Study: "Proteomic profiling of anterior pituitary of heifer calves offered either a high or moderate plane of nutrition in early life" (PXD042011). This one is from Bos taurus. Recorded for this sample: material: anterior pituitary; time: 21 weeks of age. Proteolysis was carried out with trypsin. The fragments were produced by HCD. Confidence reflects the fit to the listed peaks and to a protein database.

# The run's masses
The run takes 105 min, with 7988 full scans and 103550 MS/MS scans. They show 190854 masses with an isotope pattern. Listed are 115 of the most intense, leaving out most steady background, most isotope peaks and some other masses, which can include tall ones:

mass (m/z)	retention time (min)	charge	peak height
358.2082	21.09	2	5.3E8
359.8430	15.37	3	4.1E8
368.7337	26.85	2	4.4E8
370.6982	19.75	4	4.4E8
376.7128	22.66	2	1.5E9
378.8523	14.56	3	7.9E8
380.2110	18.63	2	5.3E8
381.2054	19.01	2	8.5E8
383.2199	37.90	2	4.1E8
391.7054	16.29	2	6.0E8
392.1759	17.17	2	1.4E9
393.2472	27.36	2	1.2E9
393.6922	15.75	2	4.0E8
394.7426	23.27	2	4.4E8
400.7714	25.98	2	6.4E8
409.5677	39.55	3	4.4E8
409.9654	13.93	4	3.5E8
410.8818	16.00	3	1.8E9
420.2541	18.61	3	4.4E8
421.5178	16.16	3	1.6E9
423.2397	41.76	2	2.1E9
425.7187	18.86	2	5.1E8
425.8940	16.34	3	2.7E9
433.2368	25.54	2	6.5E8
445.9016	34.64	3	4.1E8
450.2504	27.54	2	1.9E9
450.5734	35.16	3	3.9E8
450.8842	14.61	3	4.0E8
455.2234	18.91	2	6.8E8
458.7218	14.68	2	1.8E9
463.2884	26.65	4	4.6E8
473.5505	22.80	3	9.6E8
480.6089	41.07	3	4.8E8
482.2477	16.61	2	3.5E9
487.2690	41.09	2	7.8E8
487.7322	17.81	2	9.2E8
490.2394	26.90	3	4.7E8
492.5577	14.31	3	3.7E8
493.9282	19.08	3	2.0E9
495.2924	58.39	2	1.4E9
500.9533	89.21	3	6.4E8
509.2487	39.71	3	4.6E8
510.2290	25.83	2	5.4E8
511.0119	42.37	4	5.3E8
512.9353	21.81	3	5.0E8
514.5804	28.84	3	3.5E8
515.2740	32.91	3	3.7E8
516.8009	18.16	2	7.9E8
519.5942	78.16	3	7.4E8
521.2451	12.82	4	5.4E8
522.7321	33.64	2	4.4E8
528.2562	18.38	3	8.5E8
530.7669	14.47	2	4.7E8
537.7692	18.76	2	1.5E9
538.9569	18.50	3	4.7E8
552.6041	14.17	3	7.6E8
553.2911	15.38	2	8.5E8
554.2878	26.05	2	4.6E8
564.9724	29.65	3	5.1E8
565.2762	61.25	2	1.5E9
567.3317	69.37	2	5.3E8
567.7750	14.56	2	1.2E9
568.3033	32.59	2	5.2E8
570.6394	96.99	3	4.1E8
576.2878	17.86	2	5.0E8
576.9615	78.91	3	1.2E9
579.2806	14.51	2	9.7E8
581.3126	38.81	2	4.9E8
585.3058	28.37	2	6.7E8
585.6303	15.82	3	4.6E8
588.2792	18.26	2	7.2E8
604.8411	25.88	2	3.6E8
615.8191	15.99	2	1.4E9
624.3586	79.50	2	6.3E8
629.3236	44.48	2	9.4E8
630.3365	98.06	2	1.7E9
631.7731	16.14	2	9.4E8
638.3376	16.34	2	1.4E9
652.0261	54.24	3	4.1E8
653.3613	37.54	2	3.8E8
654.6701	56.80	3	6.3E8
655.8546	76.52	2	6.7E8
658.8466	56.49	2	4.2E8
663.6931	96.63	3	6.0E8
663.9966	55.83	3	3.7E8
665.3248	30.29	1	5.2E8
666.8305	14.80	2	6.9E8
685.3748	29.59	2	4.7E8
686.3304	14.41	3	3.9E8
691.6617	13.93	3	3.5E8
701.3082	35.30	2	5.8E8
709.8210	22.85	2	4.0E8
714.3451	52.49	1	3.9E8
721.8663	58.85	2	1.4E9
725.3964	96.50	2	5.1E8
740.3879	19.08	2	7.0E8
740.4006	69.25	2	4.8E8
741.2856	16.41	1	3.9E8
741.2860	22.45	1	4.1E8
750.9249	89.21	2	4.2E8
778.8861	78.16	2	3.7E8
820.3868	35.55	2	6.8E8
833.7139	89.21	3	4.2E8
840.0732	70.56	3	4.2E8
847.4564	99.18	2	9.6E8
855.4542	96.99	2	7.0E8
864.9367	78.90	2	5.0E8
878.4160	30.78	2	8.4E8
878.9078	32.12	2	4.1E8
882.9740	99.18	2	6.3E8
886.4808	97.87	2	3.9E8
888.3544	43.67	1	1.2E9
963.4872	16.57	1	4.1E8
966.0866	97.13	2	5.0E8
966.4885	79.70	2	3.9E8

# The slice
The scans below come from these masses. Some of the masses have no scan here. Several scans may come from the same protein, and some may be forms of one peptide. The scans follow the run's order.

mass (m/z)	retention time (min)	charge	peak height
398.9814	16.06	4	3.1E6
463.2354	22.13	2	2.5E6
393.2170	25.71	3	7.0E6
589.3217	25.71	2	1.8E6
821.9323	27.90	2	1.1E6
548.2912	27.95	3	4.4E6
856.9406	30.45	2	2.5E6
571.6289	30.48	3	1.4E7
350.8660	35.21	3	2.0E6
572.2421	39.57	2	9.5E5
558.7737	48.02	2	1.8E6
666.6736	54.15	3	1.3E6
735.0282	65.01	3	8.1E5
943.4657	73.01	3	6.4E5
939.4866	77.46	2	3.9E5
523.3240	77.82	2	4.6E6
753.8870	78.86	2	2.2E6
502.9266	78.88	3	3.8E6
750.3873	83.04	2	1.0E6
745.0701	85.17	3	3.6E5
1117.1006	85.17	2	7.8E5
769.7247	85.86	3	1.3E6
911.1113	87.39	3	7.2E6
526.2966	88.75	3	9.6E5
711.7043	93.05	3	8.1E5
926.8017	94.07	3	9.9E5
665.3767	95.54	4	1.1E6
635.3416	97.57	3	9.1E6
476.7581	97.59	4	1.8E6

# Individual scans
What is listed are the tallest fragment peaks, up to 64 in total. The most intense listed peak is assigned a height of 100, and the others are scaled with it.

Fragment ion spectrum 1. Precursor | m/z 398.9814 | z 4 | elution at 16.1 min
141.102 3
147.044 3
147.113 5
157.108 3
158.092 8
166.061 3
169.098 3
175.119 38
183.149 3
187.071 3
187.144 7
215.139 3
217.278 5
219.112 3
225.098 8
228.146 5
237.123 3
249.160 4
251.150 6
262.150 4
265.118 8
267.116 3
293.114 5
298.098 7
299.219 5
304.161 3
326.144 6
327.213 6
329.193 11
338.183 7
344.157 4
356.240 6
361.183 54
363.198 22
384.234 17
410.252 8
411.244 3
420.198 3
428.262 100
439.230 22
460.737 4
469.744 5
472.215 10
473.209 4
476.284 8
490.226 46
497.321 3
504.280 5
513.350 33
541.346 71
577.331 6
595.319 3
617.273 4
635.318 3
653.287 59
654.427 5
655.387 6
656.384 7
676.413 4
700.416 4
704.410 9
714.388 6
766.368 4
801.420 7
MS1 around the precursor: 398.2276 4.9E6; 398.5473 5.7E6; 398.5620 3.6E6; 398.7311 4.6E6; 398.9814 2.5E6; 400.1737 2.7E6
Likeliest peptide: RAVTLLHSHTITSR via the M+1 peak (prob. 99%)
From: Stalled ribosome sensor GCN1 (GCN1, A0A3Q1N191)
Ion assignments:
157.11 → y1-H2O
158.09 → y1-NH3
175.12 → y1
187.14 → int(TL-CO)
215.14 → int(TL)
225.10 → int(HS)
228.15 → b2
251.15 → int(LH)
262.15 → y2
299.22 → a3
326.14 → int(SHT)
327.21 → b3
338.18 → int(LHS)
363.20 → y3
410.25 → b4-H2O
428.26 → b4
439.23 → int(SHTI)
460.74 → y8-H2O^2
469.74 → y8^2
476.28 → y4
513.35 → a5
541.35 → b5
577.33 → y5
654.43 → b6
714.39 → y6
801.42 → y7

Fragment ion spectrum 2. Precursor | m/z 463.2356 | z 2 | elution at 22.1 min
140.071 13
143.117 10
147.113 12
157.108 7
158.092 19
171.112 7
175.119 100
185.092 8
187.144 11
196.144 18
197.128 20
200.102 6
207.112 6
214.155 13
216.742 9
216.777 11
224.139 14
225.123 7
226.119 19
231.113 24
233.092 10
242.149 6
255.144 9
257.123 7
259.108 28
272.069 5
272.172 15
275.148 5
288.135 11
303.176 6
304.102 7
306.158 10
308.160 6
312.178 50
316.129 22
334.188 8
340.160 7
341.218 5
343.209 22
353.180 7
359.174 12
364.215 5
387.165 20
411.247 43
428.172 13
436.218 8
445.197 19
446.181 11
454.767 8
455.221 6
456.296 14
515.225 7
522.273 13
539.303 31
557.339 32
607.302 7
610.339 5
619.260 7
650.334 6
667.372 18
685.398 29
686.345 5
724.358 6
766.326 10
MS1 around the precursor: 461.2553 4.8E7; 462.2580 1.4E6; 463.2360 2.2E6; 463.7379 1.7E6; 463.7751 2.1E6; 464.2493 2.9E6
Likeliest peptide: [Gln->pyro-Glu]-QFGAQVHR (prob. 99%)
From: N-acylneuraminate cytidylyltransferase (CMAS, Q3SZM5)
Ion assignments:
157.11 → y1-H2O
158.09 → y1-NH3
175.12 → y1
200.10 → int(AQ)
231.11 → a2
257.12 → int(GAQ)
259.11 → b2
288.14 → a3
312.18 → y2
316.13 → b3
334.19 → y6^2
359.17 → a4
387.17 → b4
411.25 → y3
515.23 → b5
522.27 → y4-NH3
539.30 → y4
610.34 → y5
650.33 → y6-NH3
667.37 → y6
Likely interfering peptide: QLQTLAPR (2+, m/z 463.77): b2 242.15, y2 272.17, y3 343.21, y4 456.30, y5 557.34, y6 685.40

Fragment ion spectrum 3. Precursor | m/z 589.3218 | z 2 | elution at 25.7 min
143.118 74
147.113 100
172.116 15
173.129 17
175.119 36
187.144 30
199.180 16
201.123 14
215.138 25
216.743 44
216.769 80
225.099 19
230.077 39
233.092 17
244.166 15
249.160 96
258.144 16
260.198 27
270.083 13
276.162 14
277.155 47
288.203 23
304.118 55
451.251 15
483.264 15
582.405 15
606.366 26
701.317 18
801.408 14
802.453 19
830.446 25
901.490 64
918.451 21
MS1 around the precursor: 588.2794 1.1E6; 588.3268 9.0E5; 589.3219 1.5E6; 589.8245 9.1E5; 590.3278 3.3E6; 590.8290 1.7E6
Likeliest peptide: LYASHAQFIK (prob. 99%)
From: Nudix hydrolase 9 (NUDT9, F6RY34)
Ion assignments:
147.11 → y1
249.16 → a2
260.20 → y2
277.16 → b2
451.25 → y8^2
606.37 → y5
830.45 → y7
901.49 → y8
918.45 → b8

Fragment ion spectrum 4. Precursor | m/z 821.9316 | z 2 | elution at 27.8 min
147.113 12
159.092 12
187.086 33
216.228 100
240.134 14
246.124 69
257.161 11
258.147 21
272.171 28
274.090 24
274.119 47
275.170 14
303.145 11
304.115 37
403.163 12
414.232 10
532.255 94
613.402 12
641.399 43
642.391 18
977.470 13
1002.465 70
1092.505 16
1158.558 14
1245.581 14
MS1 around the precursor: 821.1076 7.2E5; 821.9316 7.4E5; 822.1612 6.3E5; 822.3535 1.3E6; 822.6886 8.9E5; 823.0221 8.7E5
Likeliest peptide: KVGLSGVPADAC[Carbamidomethyl]AAAQK (prob. 90%)
From: N-acylneuraminate cytidylyltransferase (CMAS, Q3SZM5)
Ion assignments:
147.11 → y1
257.16 → y2-H2O
258.15 → y2-NH3
275.17 → y2
613.40 → a7
641.40 → b7
1002.47 → y10
1158.56 → y12
1245.58 → y13

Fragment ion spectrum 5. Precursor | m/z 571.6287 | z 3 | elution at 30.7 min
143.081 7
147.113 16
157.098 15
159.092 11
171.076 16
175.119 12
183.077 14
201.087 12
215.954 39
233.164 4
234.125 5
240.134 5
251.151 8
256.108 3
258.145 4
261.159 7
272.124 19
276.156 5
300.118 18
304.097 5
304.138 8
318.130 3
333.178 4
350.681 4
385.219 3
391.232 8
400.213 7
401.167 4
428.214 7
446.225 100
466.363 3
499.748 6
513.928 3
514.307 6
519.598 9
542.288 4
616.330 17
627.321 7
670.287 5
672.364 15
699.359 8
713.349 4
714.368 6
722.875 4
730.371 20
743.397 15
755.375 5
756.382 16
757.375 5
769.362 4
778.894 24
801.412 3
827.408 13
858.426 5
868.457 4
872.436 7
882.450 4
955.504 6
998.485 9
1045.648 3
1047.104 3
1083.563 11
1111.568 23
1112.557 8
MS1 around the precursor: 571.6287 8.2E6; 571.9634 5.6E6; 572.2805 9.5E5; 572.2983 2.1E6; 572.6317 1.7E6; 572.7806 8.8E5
Likeliest peptide: RLDREEQAYYTLR (prob. 90%)
From: Cadherin 7 (CDH7, E1BF53)
Ion assignments:
175.12 → y1
385.22 → b3
400.21 → b6^2
499.75 → b8^2
519.60 → y12^3
713.35 → b11^2
778.89 → y12^2
998.49 → b8

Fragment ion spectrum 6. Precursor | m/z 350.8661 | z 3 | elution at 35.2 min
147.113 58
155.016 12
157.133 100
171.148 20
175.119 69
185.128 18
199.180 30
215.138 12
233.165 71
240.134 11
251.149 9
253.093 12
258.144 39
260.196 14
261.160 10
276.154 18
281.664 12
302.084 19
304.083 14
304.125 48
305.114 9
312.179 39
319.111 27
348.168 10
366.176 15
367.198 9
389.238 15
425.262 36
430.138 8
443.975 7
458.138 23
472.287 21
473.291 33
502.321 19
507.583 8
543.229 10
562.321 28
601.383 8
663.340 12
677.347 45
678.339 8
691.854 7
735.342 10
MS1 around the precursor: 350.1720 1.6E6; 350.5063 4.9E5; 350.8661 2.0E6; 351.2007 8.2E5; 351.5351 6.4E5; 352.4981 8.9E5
Likeliest peptide: LFLDHLHR (prob. 99%)
From: Stalled ribosome sensor GCN1 (GCN1, A0A3Q1N191)
Ion assignments:
175.12 → y1
233.17 → a2
261.16 → b2
281.66 → y4^2
312.18 → y2
366.18 → int(LDH)
425.26 → y3
562.32 → y4
677.35 → y5

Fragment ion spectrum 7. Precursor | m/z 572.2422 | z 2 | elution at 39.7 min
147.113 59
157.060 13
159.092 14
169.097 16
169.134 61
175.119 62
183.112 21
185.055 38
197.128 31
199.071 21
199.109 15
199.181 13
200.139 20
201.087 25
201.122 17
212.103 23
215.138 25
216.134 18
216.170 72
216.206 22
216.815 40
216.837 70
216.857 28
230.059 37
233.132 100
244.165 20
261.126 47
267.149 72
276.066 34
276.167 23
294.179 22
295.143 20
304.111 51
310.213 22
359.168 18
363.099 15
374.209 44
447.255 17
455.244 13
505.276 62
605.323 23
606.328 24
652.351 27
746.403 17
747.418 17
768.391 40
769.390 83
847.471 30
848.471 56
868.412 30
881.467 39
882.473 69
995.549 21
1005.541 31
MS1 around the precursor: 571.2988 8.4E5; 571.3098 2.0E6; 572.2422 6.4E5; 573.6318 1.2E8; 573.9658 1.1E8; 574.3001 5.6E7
Likeliest peptide: C[Carbamidomethyl]DSEFPNFK (prob. 90%)
From: Replication protein A subunit (RPA1, Q0VCV0)
Ion assignments:
147.11 → y1
276.07 → b2
294.18 → y2
363.10 → b3
505.28 → y4
652.35 → y5
868.41 → y7

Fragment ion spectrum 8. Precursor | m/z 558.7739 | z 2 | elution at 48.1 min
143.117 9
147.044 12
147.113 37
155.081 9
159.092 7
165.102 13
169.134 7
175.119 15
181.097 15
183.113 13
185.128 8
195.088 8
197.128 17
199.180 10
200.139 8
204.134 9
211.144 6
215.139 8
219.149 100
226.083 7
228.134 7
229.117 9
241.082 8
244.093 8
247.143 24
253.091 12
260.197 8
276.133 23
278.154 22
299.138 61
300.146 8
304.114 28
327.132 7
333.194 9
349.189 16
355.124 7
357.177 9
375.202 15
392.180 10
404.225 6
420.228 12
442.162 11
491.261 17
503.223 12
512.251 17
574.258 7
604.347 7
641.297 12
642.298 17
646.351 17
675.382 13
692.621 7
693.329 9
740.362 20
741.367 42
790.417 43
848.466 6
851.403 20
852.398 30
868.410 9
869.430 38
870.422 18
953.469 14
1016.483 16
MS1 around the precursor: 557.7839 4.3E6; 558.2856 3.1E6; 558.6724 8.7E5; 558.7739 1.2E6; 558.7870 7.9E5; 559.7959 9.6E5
Likeliest peptide: YYDAIAC[Carbamidomethyl]LK (prob. 99%)
From: peptidylprolyl isomerase (AIP, Q3SZ99)
Ion assignments:
147.11 → y1
260.20 → y2
299.14 → a2
327.13 → b2
420.23 → y3
442.16 → b3
491.26 → y4
604.35 → y5
675.38 → y6
790.42 → y7
953.47 → y8
Likely interfering peptide: VFQVEYAMK (2+, m/z 557.78): b2 247.14, y2 278.15, y3 349.19, b3 375.20, y4 512.25, y5 641.30, y6 740.36

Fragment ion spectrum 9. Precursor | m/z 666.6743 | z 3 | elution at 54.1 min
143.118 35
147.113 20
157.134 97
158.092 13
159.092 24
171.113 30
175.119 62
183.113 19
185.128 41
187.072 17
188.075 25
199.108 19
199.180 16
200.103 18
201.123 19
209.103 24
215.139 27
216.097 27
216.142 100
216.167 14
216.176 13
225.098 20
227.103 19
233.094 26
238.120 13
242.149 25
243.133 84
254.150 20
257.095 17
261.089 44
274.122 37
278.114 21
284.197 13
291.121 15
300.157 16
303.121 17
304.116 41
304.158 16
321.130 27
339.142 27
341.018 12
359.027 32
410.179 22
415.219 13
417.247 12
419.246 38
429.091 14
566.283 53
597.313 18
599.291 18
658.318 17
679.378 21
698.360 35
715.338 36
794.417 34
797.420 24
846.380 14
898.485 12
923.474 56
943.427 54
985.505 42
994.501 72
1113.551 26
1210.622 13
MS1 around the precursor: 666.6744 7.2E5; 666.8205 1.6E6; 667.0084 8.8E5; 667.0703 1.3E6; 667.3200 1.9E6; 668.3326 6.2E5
Likeliest peptide: LC[Carbamidomethyl]AQLEGLQSTVTGHVER (prob. 99%)
From: Enhancer of mRNA-decapping protein 4 (EDC4, E1BJH1)
Ion assignments:
158.09 → y1-NH3
175.12 → y1
274.12 → b2
304.16 → y2
597.31 → y5
698.36 → y6
715.34 → b6
797.42 → y7
898.49 → y8
985.51 → y9
1113.55 → y10

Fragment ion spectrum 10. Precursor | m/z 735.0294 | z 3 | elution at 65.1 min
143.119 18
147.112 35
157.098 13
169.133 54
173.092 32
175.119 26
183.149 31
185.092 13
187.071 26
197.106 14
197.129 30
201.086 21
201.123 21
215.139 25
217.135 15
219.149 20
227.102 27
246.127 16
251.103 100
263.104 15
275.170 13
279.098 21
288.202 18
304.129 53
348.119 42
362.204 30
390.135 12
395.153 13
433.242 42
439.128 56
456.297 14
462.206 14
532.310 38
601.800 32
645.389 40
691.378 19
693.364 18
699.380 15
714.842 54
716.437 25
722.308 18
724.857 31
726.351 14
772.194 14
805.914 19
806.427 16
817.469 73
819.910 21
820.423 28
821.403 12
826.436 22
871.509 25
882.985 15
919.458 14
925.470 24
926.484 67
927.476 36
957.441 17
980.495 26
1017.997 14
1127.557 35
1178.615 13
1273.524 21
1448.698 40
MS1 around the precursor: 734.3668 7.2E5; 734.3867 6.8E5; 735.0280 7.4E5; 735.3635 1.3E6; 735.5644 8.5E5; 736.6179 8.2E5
Likeliest peptide: DYC[Carbamidomethyl]LGPTHEEAITALVASQK (prob. 99%)
From: Probable proline--tRNA ligase, mitochondrial (PARS2, A0AAA9T877)
Ion assignments:
147.11 → y1
173.09 → y3-NH3^2
251.10 → a2
275.17 → y2
279.10 → b2
362.20 → y3
433.24 → y4
439.13 → b3
532.31 → y5
645.39 → y6
716.44 → y7
817.47 → y8
826.44 → y16^2
882.99 → y17^2
1273.52 → b11

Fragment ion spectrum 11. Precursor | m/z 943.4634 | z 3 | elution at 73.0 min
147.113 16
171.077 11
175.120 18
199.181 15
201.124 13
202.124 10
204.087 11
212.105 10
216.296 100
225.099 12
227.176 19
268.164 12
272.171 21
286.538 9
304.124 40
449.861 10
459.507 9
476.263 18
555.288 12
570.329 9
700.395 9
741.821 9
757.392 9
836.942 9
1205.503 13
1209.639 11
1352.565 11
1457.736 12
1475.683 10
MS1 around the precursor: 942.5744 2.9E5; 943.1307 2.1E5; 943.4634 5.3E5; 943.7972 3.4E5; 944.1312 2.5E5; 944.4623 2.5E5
Likeliest peptide: GLPHAPPSPGPLSPGLFSSSMEEGPEPR via the M+1 peak (prob. 90%)
From: SZT2 subunit of KICSTOR complex (SZT2, F1N2Q8)
Ion assignments:
175.12 → y1
268.16 → b3
272.17 → y2
476.26 → b5
555.29 → y5
757.39 → b8
1205.50 → y11
1352.57 → y12

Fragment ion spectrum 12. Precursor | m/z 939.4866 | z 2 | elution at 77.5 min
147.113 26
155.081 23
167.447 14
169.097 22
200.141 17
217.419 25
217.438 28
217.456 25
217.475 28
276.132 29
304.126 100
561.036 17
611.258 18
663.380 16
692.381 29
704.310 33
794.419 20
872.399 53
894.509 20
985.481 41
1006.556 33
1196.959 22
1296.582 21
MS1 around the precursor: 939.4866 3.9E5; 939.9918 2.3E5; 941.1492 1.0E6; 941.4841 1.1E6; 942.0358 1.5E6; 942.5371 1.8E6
Likeliest peptide: GLLELHMVLPAPDTDEK (prob. 90%)
From: Stalled ribosome sensor GCN1 (GCN1, A0A3Q1N191)
Ion assignments:
147.11 → y1
663.38 → b6
704.31 → y6
794.42 → b7
872.40 → y8
985.48 → y9

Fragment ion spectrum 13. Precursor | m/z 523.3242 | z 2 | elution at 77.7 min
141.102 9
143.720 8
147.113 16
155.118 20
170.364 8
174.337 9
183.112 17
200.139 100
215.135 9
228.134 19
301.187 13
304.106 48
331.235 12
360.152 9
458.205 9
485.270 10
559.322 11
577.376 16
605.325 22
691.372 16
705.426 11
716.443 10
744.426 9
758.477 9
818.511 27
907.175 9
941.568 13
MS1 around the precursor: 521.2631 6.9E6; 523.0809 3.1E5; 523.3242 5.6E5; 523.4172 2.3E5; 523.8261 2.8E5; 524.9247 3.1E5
Likeliest peptide: NILQFVAIK (prob. 99%)
From: Nudix hydrolase 9 (NUDT9, F6RY34)
Ion assignments:
147.11 → y1
200.14 → a2
228.13 → b2
331.24 → y3
577.38 → y5
705.43 → y6
818.51 → y7

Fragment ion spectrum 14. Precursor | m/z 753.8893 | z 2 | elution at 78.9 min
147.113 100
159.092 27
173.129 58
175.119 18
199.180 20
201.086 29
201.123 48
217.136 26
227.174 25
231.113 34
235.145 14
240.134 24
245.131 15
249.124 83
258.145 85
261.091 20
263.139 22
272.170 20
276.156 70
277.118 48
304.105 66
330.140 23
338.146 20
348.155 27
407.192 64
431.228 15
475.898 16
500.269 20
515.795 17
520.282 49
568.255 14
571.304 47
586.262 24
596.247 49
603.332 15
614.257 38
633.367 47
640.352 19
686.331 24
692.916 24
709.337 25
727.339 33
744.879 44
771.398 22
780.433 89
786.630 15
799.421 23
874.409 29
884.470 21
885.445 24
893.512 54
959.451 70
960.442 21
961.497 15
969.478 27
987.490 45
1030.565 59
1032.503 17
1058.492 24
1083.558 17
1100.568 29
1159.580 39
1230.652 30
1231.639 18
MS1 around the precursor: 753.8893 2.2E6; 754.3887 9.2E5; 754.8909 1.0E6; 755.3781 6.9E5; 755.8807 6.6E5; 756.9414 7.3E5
Likeliest peptide: EFAEHIFLLMEK (prob. 99%)
From: N-acylneuraminate cytidylyltransferase (CMAS, Q3SZM5)
Ion assignments:
147.11 → y1
199.18 → int(LL-CO)
201.09 → int(AE)
217.14 → int(LM-CO)
227.17 → int(LL)
245.13 → int(LM)
249.12 → a2
258.15 → y2-H2O
261.09 → int(ME)
276.16 → y2
277.12 → b2
330.14 → b3-H2O
338.15 → int(AEH)
348.16 → b3
407.19 → y3
515.80 → y8^2
520.28 → y4
571.30 → y9-H2O^2
586.26 → a5
596.25 → b5-H2O
614.26 → b5
633.37 → y5
709.34 → b6-H2O
727.34 → b6
744.88 → parent-H2O^2
780.43 → y6
874.41 → b7
893.51 → y7
969.48 → b8-H2O
987.49 → b8
1030.57 → y8
1100.57 → b9
1230.65 → y10
1231.64 → b10

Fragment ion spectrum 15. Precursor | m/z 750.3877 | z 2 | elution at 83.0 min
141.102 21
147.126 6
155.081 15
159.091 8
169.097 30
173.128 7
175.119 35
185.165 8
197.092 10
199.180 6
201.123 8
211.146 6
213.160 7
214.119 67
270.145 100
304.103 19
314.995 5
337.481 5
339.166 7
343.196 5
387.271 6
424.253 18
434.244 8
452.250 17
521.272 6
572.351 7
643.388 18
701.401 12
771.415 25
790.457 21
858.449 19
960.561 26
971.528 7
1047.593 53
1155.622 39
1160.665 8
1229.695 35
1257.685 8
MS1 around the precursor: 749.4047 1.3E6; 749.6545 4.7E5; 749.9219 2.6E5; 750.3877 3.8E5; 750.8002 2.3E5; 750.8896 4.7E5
Likeliest peptide: VNMPSLSPAELWR (prob. 99%)
From: Probable proline--tRNA ligase, mitochondrial (PARS2, A0AAA9T877)
Ion assignments:
159.09 → W immonium
175.12 → y1
197.09 → b2-NH3
214.12 → b2
521.27 → y9-NH3^2
771.42 → y6
858.45 → y7
971.53 → y8
1155.62 → y10

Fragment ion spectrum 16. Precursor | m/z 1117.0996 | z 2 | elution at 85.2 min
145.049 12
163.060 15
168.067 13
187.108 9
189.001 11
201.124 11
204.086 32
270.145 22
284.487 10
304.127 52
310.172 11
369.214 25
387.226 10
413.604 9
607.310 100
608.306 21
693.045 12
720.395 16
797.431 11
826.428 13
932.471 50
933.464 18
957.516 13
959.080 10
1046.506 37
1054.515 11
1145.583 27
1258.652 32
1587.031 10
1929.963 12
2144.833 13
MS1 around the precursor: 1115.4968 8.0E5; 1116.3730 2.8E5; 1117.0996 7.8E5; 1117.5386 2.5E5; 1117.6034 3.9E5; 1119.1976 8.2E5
Likeliest peptide: SLSVLSSSTIIVNPDIPEAYK (prob. 90%)
From: Replication protein A subunit (RPA1, Q0VCV0)
Ion assignments:
187.11 → int(SV)
201.12 → b2
270.15 → b3-H2O
310.17 → y2
369.21 → b4-H2O
387.23 → b4
607.31 → y5
720.40 → y6
932.47 → y8
957.52 → b10-H2O
1046.51 → y9
1145.58 → y10
1258.65 → y11

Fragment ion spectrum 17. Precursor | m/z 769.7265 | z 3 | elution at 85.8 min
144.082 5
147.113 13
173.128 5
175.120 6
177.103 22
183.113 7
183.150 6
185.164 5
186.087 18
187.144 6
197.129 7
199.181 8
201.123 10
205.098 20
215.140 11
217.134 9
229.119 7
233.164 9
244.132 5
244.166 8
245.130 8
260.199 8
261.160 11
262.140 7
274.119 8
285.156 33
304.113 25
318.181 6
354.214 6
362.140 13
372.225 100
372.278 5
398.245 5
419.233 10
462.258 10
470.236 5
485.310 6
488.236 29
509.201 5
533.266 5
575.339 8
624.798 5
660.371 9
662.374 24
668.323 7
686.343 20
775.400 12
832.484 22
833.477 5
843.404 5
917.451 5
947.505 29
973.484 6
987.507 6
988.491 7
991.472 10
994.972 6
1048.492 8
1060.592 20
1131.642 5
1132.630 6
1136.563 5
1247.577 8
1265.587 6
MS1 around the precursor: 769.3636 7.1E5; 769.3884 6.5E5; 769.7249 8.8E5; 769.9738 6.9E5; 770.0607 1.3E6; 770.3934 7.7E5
Likeliest peptide: LRGWFDSEGQALDGISISDLK (prob. 99%)
From: Replication protein A subunit (RPA1, Q0VCV0)
Ion assignments:
147.11 → y1
260.20 → y2
462.26 → y4
575.34 → y5
660.37 → b5
662.37 → y6
775.40 → b6
832.48 → y8
947.51 → y9
991.47 → b8
1048.49 → b9
1060.59 → y10
1131.64 → y11
1247.58 → b11
Likely interfering peptide: GFITMALNSC[Carbamidomethyl]HTSSLPTPEDK (3+, m/z 769.36): b2 205.10, y2 262.14, b3 318.18, b4 419.23, y4 488.24, y6 686.34, y9 973.48

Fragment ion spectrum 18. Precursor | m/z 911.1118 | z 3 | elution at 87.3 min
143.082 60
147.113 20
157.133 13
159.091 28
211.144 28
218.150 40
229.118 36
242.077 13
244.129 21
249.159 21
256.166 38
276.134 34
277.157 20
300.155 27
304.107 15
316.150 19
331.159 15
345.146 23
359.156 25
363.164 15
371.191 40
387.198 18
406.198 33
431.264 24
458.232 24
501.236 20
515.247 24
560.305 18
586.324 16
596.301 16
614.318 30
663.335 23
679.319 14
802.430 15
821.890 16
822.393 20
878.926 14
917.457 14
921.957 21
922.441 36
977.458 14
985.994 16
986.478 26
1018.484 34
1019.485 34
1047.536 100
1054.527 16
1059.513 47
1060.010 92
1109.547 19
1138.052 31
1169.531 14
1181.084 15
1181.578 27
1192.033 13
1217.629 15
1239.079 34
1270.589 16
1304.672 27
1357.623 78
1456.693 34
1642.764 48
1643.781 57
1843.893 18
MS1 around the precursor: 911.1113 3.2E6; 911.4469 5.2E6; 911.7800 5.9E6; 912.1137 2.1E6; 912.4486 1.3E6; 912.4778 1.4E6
Likeliest peptide: AALDSGVFQSIWVSTDHDEIENVAK (prob. 99%)
From: N-acylneuraminate cytidylyltransferase (CMAS, Q3SZM5)
Ion assignments:
143.08 → b2
147.11 → y1
159.09 → W immonium
218.15 → y2
229.12 → int(LD)
244.13 → int(SGV)
256.17 → b3
276.13 → int(FQ)
300.16 → int(ALD)
316.15 → int(LDS)
359.16 → int(DSGV)
363.16 → int(FQS)
371.19 → b4
431.26 → y4
458.23 → b5
515.25 → b6
560.31 → y5
586.32 → a7
596.30 → b7-H2O
614.32 → b7
679.32 → y12^2
802.43 → y7
821.89 → y14^2
822.39 → y14^2+i
917.46 → y8
921.96 → y16^2
977.46 → y17-NH3^2
1054.53 → y9
1059.51 → y18^2
1060.01 → y18^2+i
1169.53 → y10
1181.08 → y21^2
1181.58 → y21^2+i
1270.59 → y11
1357.62 → y12
1456.69 → y13
1642.76 → y14
1643.78 → y14+i
Likely interfering peptide: LYEISGIPVEDIEFAK (2+, m/z 911.98): b2 277.16, b3 406.20, b6 663.34, y9 1047.54, y12 1304.67

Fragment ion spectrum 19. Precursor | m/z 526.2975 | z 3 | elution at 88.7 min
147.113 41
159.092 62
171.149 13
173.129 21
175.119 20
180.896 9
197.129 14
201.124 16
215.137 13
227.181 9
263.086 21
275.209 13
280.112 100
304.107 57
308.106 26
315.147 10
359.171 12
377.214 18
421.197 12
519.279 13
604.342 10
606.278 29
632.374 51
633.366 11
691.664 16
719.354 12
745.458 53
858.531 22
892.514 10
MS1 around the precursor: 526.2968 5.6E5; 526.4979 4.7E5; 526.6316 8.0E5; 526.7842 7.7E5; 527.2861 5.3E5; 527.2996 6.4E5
Likeliest peptide: LSGFWQLILDEKK (prob. 99%)
From: Stalled ribosome sensor GCN1 (GCN1, A0A3Q1N191)
Ion assignments:
147.11 → y1
159.09 → W immonium
173.13 → a2
201.12 → b2
275.21 → y2
315.15 → int(WQ)
519.28 → y4
719.35 → b6
858.53 → y7

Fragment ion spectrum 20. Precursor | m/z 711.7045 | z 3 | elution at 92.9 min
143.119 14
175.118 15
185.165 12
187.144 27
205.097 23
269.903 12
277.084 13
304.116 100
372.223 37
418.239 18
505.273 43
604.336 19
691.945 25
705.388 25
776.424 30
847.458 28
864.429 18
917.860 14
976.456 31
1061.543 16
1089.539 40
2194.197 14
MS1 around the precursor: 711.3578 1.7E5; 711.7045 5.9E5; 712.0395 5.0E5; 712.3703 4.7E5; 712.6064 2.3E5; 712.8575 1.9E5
Likeliest peptide: GLVGTLQGATEQMAATVSGSVR (prob. 90%)
From: Enhancer of mRNA-decapping protein 4 (EDC4, E1BJH1)
Ion assignments:
143.12 → a2
175.12 → y1
418.24 → y4
505.27 → y5
604.34 → y6
705.39 → y7
776.42 → y8
847.46 → y9
1089.54 → y11-NH3

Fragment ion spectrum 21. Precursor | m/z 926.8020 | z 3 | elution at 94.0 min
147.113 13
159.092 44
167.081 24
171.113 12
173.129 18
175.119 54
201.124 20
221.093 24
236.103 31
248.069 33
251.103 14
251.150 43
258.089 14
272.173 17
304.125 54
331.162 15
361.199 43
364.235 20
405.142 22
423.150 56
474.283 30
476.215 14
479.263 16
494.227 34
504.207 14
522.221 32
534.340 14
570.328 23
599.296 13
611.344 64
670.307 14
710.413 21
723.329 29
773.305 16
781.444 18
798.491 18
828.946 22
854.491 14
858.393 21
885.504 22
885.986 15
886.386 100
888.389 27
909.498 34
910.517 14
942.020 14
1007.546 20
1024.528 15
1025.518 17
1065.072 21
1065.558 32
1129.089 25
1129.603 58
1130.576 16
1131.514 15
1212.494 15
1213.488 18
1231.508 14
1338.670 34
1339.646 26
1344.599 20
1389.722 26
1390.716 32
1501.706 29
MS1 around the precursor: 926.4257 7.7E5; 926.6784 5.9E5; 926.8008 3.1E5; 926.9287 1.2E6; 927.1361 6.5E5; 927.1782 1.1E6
Likeliest peptide: YGSDVQDMILSNAMADRIPIAVSGVR (prob. 90%)
From: Stalled ribosome sensor GCN1 (GCN1, A0A3Q1N191)
Ion assignments:
175.12 → y1
221.09 → b2
405.14 → b4-H2O
423.15 → b4
494.23 → a5
504.21 → b5-H2O
522.22 → b5
534.34 → y10^2
570.33 → y6-H2O
781.44 → y8-NH3
798.49 → y8
828.95 → y16^2
885.50 → y17^2
942.02 → y18^2
1007.55 → y19^2
1065.07 → y20^2
1129.09 → y21^2

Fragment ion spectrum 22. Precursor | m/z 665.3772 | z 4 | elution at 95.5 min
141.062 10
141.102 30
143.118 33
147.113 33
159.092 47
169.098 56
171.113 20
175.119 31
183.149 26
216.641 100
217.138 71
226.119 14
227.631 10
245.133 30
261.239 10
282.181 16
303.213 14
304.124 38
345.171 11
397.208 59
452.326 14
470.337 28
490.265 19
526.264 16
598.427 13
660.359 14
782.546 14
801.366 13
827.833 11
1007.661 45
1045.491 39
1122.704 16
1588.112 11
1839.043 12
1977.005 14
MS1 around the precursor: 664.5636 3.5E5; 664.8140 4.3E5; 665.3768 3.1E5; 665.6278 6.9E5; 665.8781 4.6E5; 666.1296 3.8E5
Likeliest peptide: MIWWANKDPLPALDPQAIKPILK (prob. 90%)
From: Stalled ribosome sensor GCN1 (GCN1, A0A3Q1N191)
Ion assignments:
147.11 → y1
159.09 → W immonium
217.14 → a2
245.13 → b2
282.18 → int(LPA)
397.21 → int(PALD)
452.33 → y4-H2O
470.34 → y4
598.43 → y5
782.55 → y7
1007.66 → y9
1045.49 → b8
1122.70 → y10

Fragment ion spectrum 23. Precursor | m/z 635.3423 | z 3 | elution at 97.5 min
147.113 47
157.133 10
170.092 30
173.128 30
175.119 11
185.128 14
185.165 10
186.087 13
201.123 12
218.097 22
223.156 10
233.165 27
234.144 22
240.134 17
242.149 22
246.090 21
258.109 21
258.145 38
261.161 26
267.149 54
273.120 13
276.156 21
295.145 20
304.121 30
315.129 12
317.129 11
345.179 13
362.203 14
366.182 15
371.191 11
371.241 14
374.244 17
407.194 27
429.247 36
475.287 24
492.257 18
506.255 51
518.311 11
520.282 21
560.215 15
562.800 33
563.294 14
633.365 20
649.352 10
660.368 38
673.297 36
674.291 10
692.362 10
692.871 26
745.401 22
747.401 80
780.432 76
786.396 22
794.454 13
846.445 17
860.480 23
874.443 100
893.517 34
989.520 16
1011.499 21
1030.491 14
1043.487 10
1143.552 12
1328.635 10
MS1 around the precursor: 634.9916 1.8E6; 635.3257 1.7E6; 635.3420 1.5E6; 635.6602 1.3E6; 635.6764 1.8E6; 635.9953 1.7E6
Compared with scan 14, this peptide measures about 397.24 Da heavier. The peaks in common include scan 14's y1, y2, y3, y4, y5, y6 and y7. Moved by the same mass: that scan's b3 to 745.40 (b7 here), b5 to 1011.50 (b9 here).
Likeliest peptide: GALREFAEHIFLLMEK (prob. 99%)
From: N-acylneuraminate cytidylyltransferase (CMAS, Q3SZM5)
Ion assignments:
147.11 → y1
242.15 → b3
258.15 → y2-H2O
276.16 → y2
374.24 → int(IFL)
407.19 → y3
506.26 → b9^2
520.28 → y4
562.80 → b10^2
633.37 → y5
692.87 → b12^2
745.40 → b7
780.43 → y6
846.45 → a8
874.44 → b8
893.52 → y7
1011.50 → b9
Likely interfering peptide: NMADQIIQEISGQIQSK (3+, m/z 634.99): y2 234.14, b2 246.09, b3 317.13, y3 362.20, y4 475.29, b5 560.22, y6 660.37, b6 673.30, y7 747.40, y8 860.48, y9 989.52, b9 1043.49

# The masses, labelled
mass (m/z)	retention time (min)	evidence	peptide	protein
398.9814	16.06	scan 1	RAVTLLHSHTITSR via the M+1 peak	GCN1
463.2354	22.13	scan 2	[Gln->pyro-Glu]-QFGAQVHR	CMAS
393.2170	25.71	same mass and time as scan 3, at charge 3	LYASHAQFIK	NUDT9
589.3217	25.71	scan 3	LYASHAQFIK	NUDT9
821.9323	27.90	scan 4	KVGLSGVPADAC[Carbamidomethyl]AAAQK	CMAS
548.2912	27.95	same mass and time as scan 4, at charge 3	KVGLSGVPADAC[Carbamidomethyl]AAAQK	CMAS
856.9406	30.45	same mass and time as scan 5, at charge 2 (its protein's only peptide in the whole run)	RLDREEQAYYTLR	CDH7 (rests on one peptide)
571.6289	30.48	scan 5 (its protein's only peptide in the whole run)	RLDREEQAYYTLR	CDH7 (rests on one peptide)
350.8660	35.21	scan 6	LFLDHLHR	GCN1
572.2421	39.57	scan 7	C[Carbamidomethyl]DSEFPNFK	RPA1
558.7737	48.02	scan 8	YYDAIAC[Carbamidomethyl]LK	AIP
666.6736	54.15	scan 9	LC[Carbamidomethyl]AQLEGLQSTVTGHVER	EDC4
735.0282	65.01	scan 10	DYC[Carbamidomethyl]LGPTHEEAITALVASQK	PARS2
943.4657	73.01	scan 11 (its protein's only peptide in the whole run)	GLPHAPPSPGPLSPGLFSSSMEEGPEPR via the M+1 peak	SZT2 (rests on one peptide)
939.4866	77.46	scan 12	GLLELHMVLPAPDTDEK	GCN1
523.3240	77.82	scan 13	NILQFVAIK	NUDT9
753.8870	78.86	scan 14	EFAEHIFLLMEK	CMAS
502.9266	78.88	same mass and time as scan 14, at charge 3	EFAEHIFLLMEK	CMAS
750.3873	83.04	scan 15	VNMPSLSPAELWR	PARS2
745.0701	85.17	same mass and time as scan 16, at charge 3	SLSVLSSSTIIVNPDIPEAYK	RPA1
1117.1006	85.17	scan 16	SLSVLSSSTIIVNPDIPEAYK	RPA1
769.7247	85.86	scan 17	LRGWFDSEGQALDGISISDLK	RPA1
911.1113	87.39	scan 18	AALDSGVFQSIWVSTDHDEIENVAK	CMAS
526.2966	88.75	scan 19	LSGFWQLILDEKK	GCN1
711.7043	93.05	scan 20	GLVGTLQGATEQMAATVSGSVR	EDC4
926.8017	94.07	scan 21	YGSDVQDMILSNAMADRIPIAVSGVR	GCN1
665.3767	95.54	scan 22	MIWWANKDPLPALDPQAIKPILK	GCN1
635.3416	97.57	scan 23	GALREFAEHIFLLMEK	CMAS
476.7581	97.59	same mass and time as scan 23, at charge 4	GALREFAEHIFLLMEK	CMAS

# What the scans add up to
- Scans 1, 6, 12, 19, 21 and 22: 6 peptides of Stalled ribosome sensor GCN1 (GCN1, A0A3Q1N191). These scans cover residues 524-536, 563-570, 963-976, 1119-1135, 2519-2544 and 2587-2609 of its 2685 residues.
- Scans 2, 4, 14, 18 and 23: 5 peptides of N-acylneuraminate cytidylyltransferase (CMAS, Q3SZM5). These scans cover residues 78-110, 383-399 and 412-427 of its 434 residues.
- Scans 3 and 13: 2 peptides of Nudix hydrolase 9 (NUDT9, F6RY34). These scans cover residues 195-203 and 320-329 of its 350 residues.
- Scans 7, 16 and 17: 3 peptides of Replication protein A subunit (RPA1, Q0VCV0). These scans cover residues 390-431 and 503-511 of its 616 residues.
- Scans 9 and 20: 2 peptides of Enhancer of mRNA-decapping protein 4 (EDC4, E1BJH1). These scans cover residues 974-991 and 1175-1196 of its 1400 residues.
- Scans 10 and 15: 2 peptides of Probable proline--tRNA ligase, mitochondrial (PARS2, A0AAA9T877). These scans cover residues 117-129 and 151-170 of its 475 residues.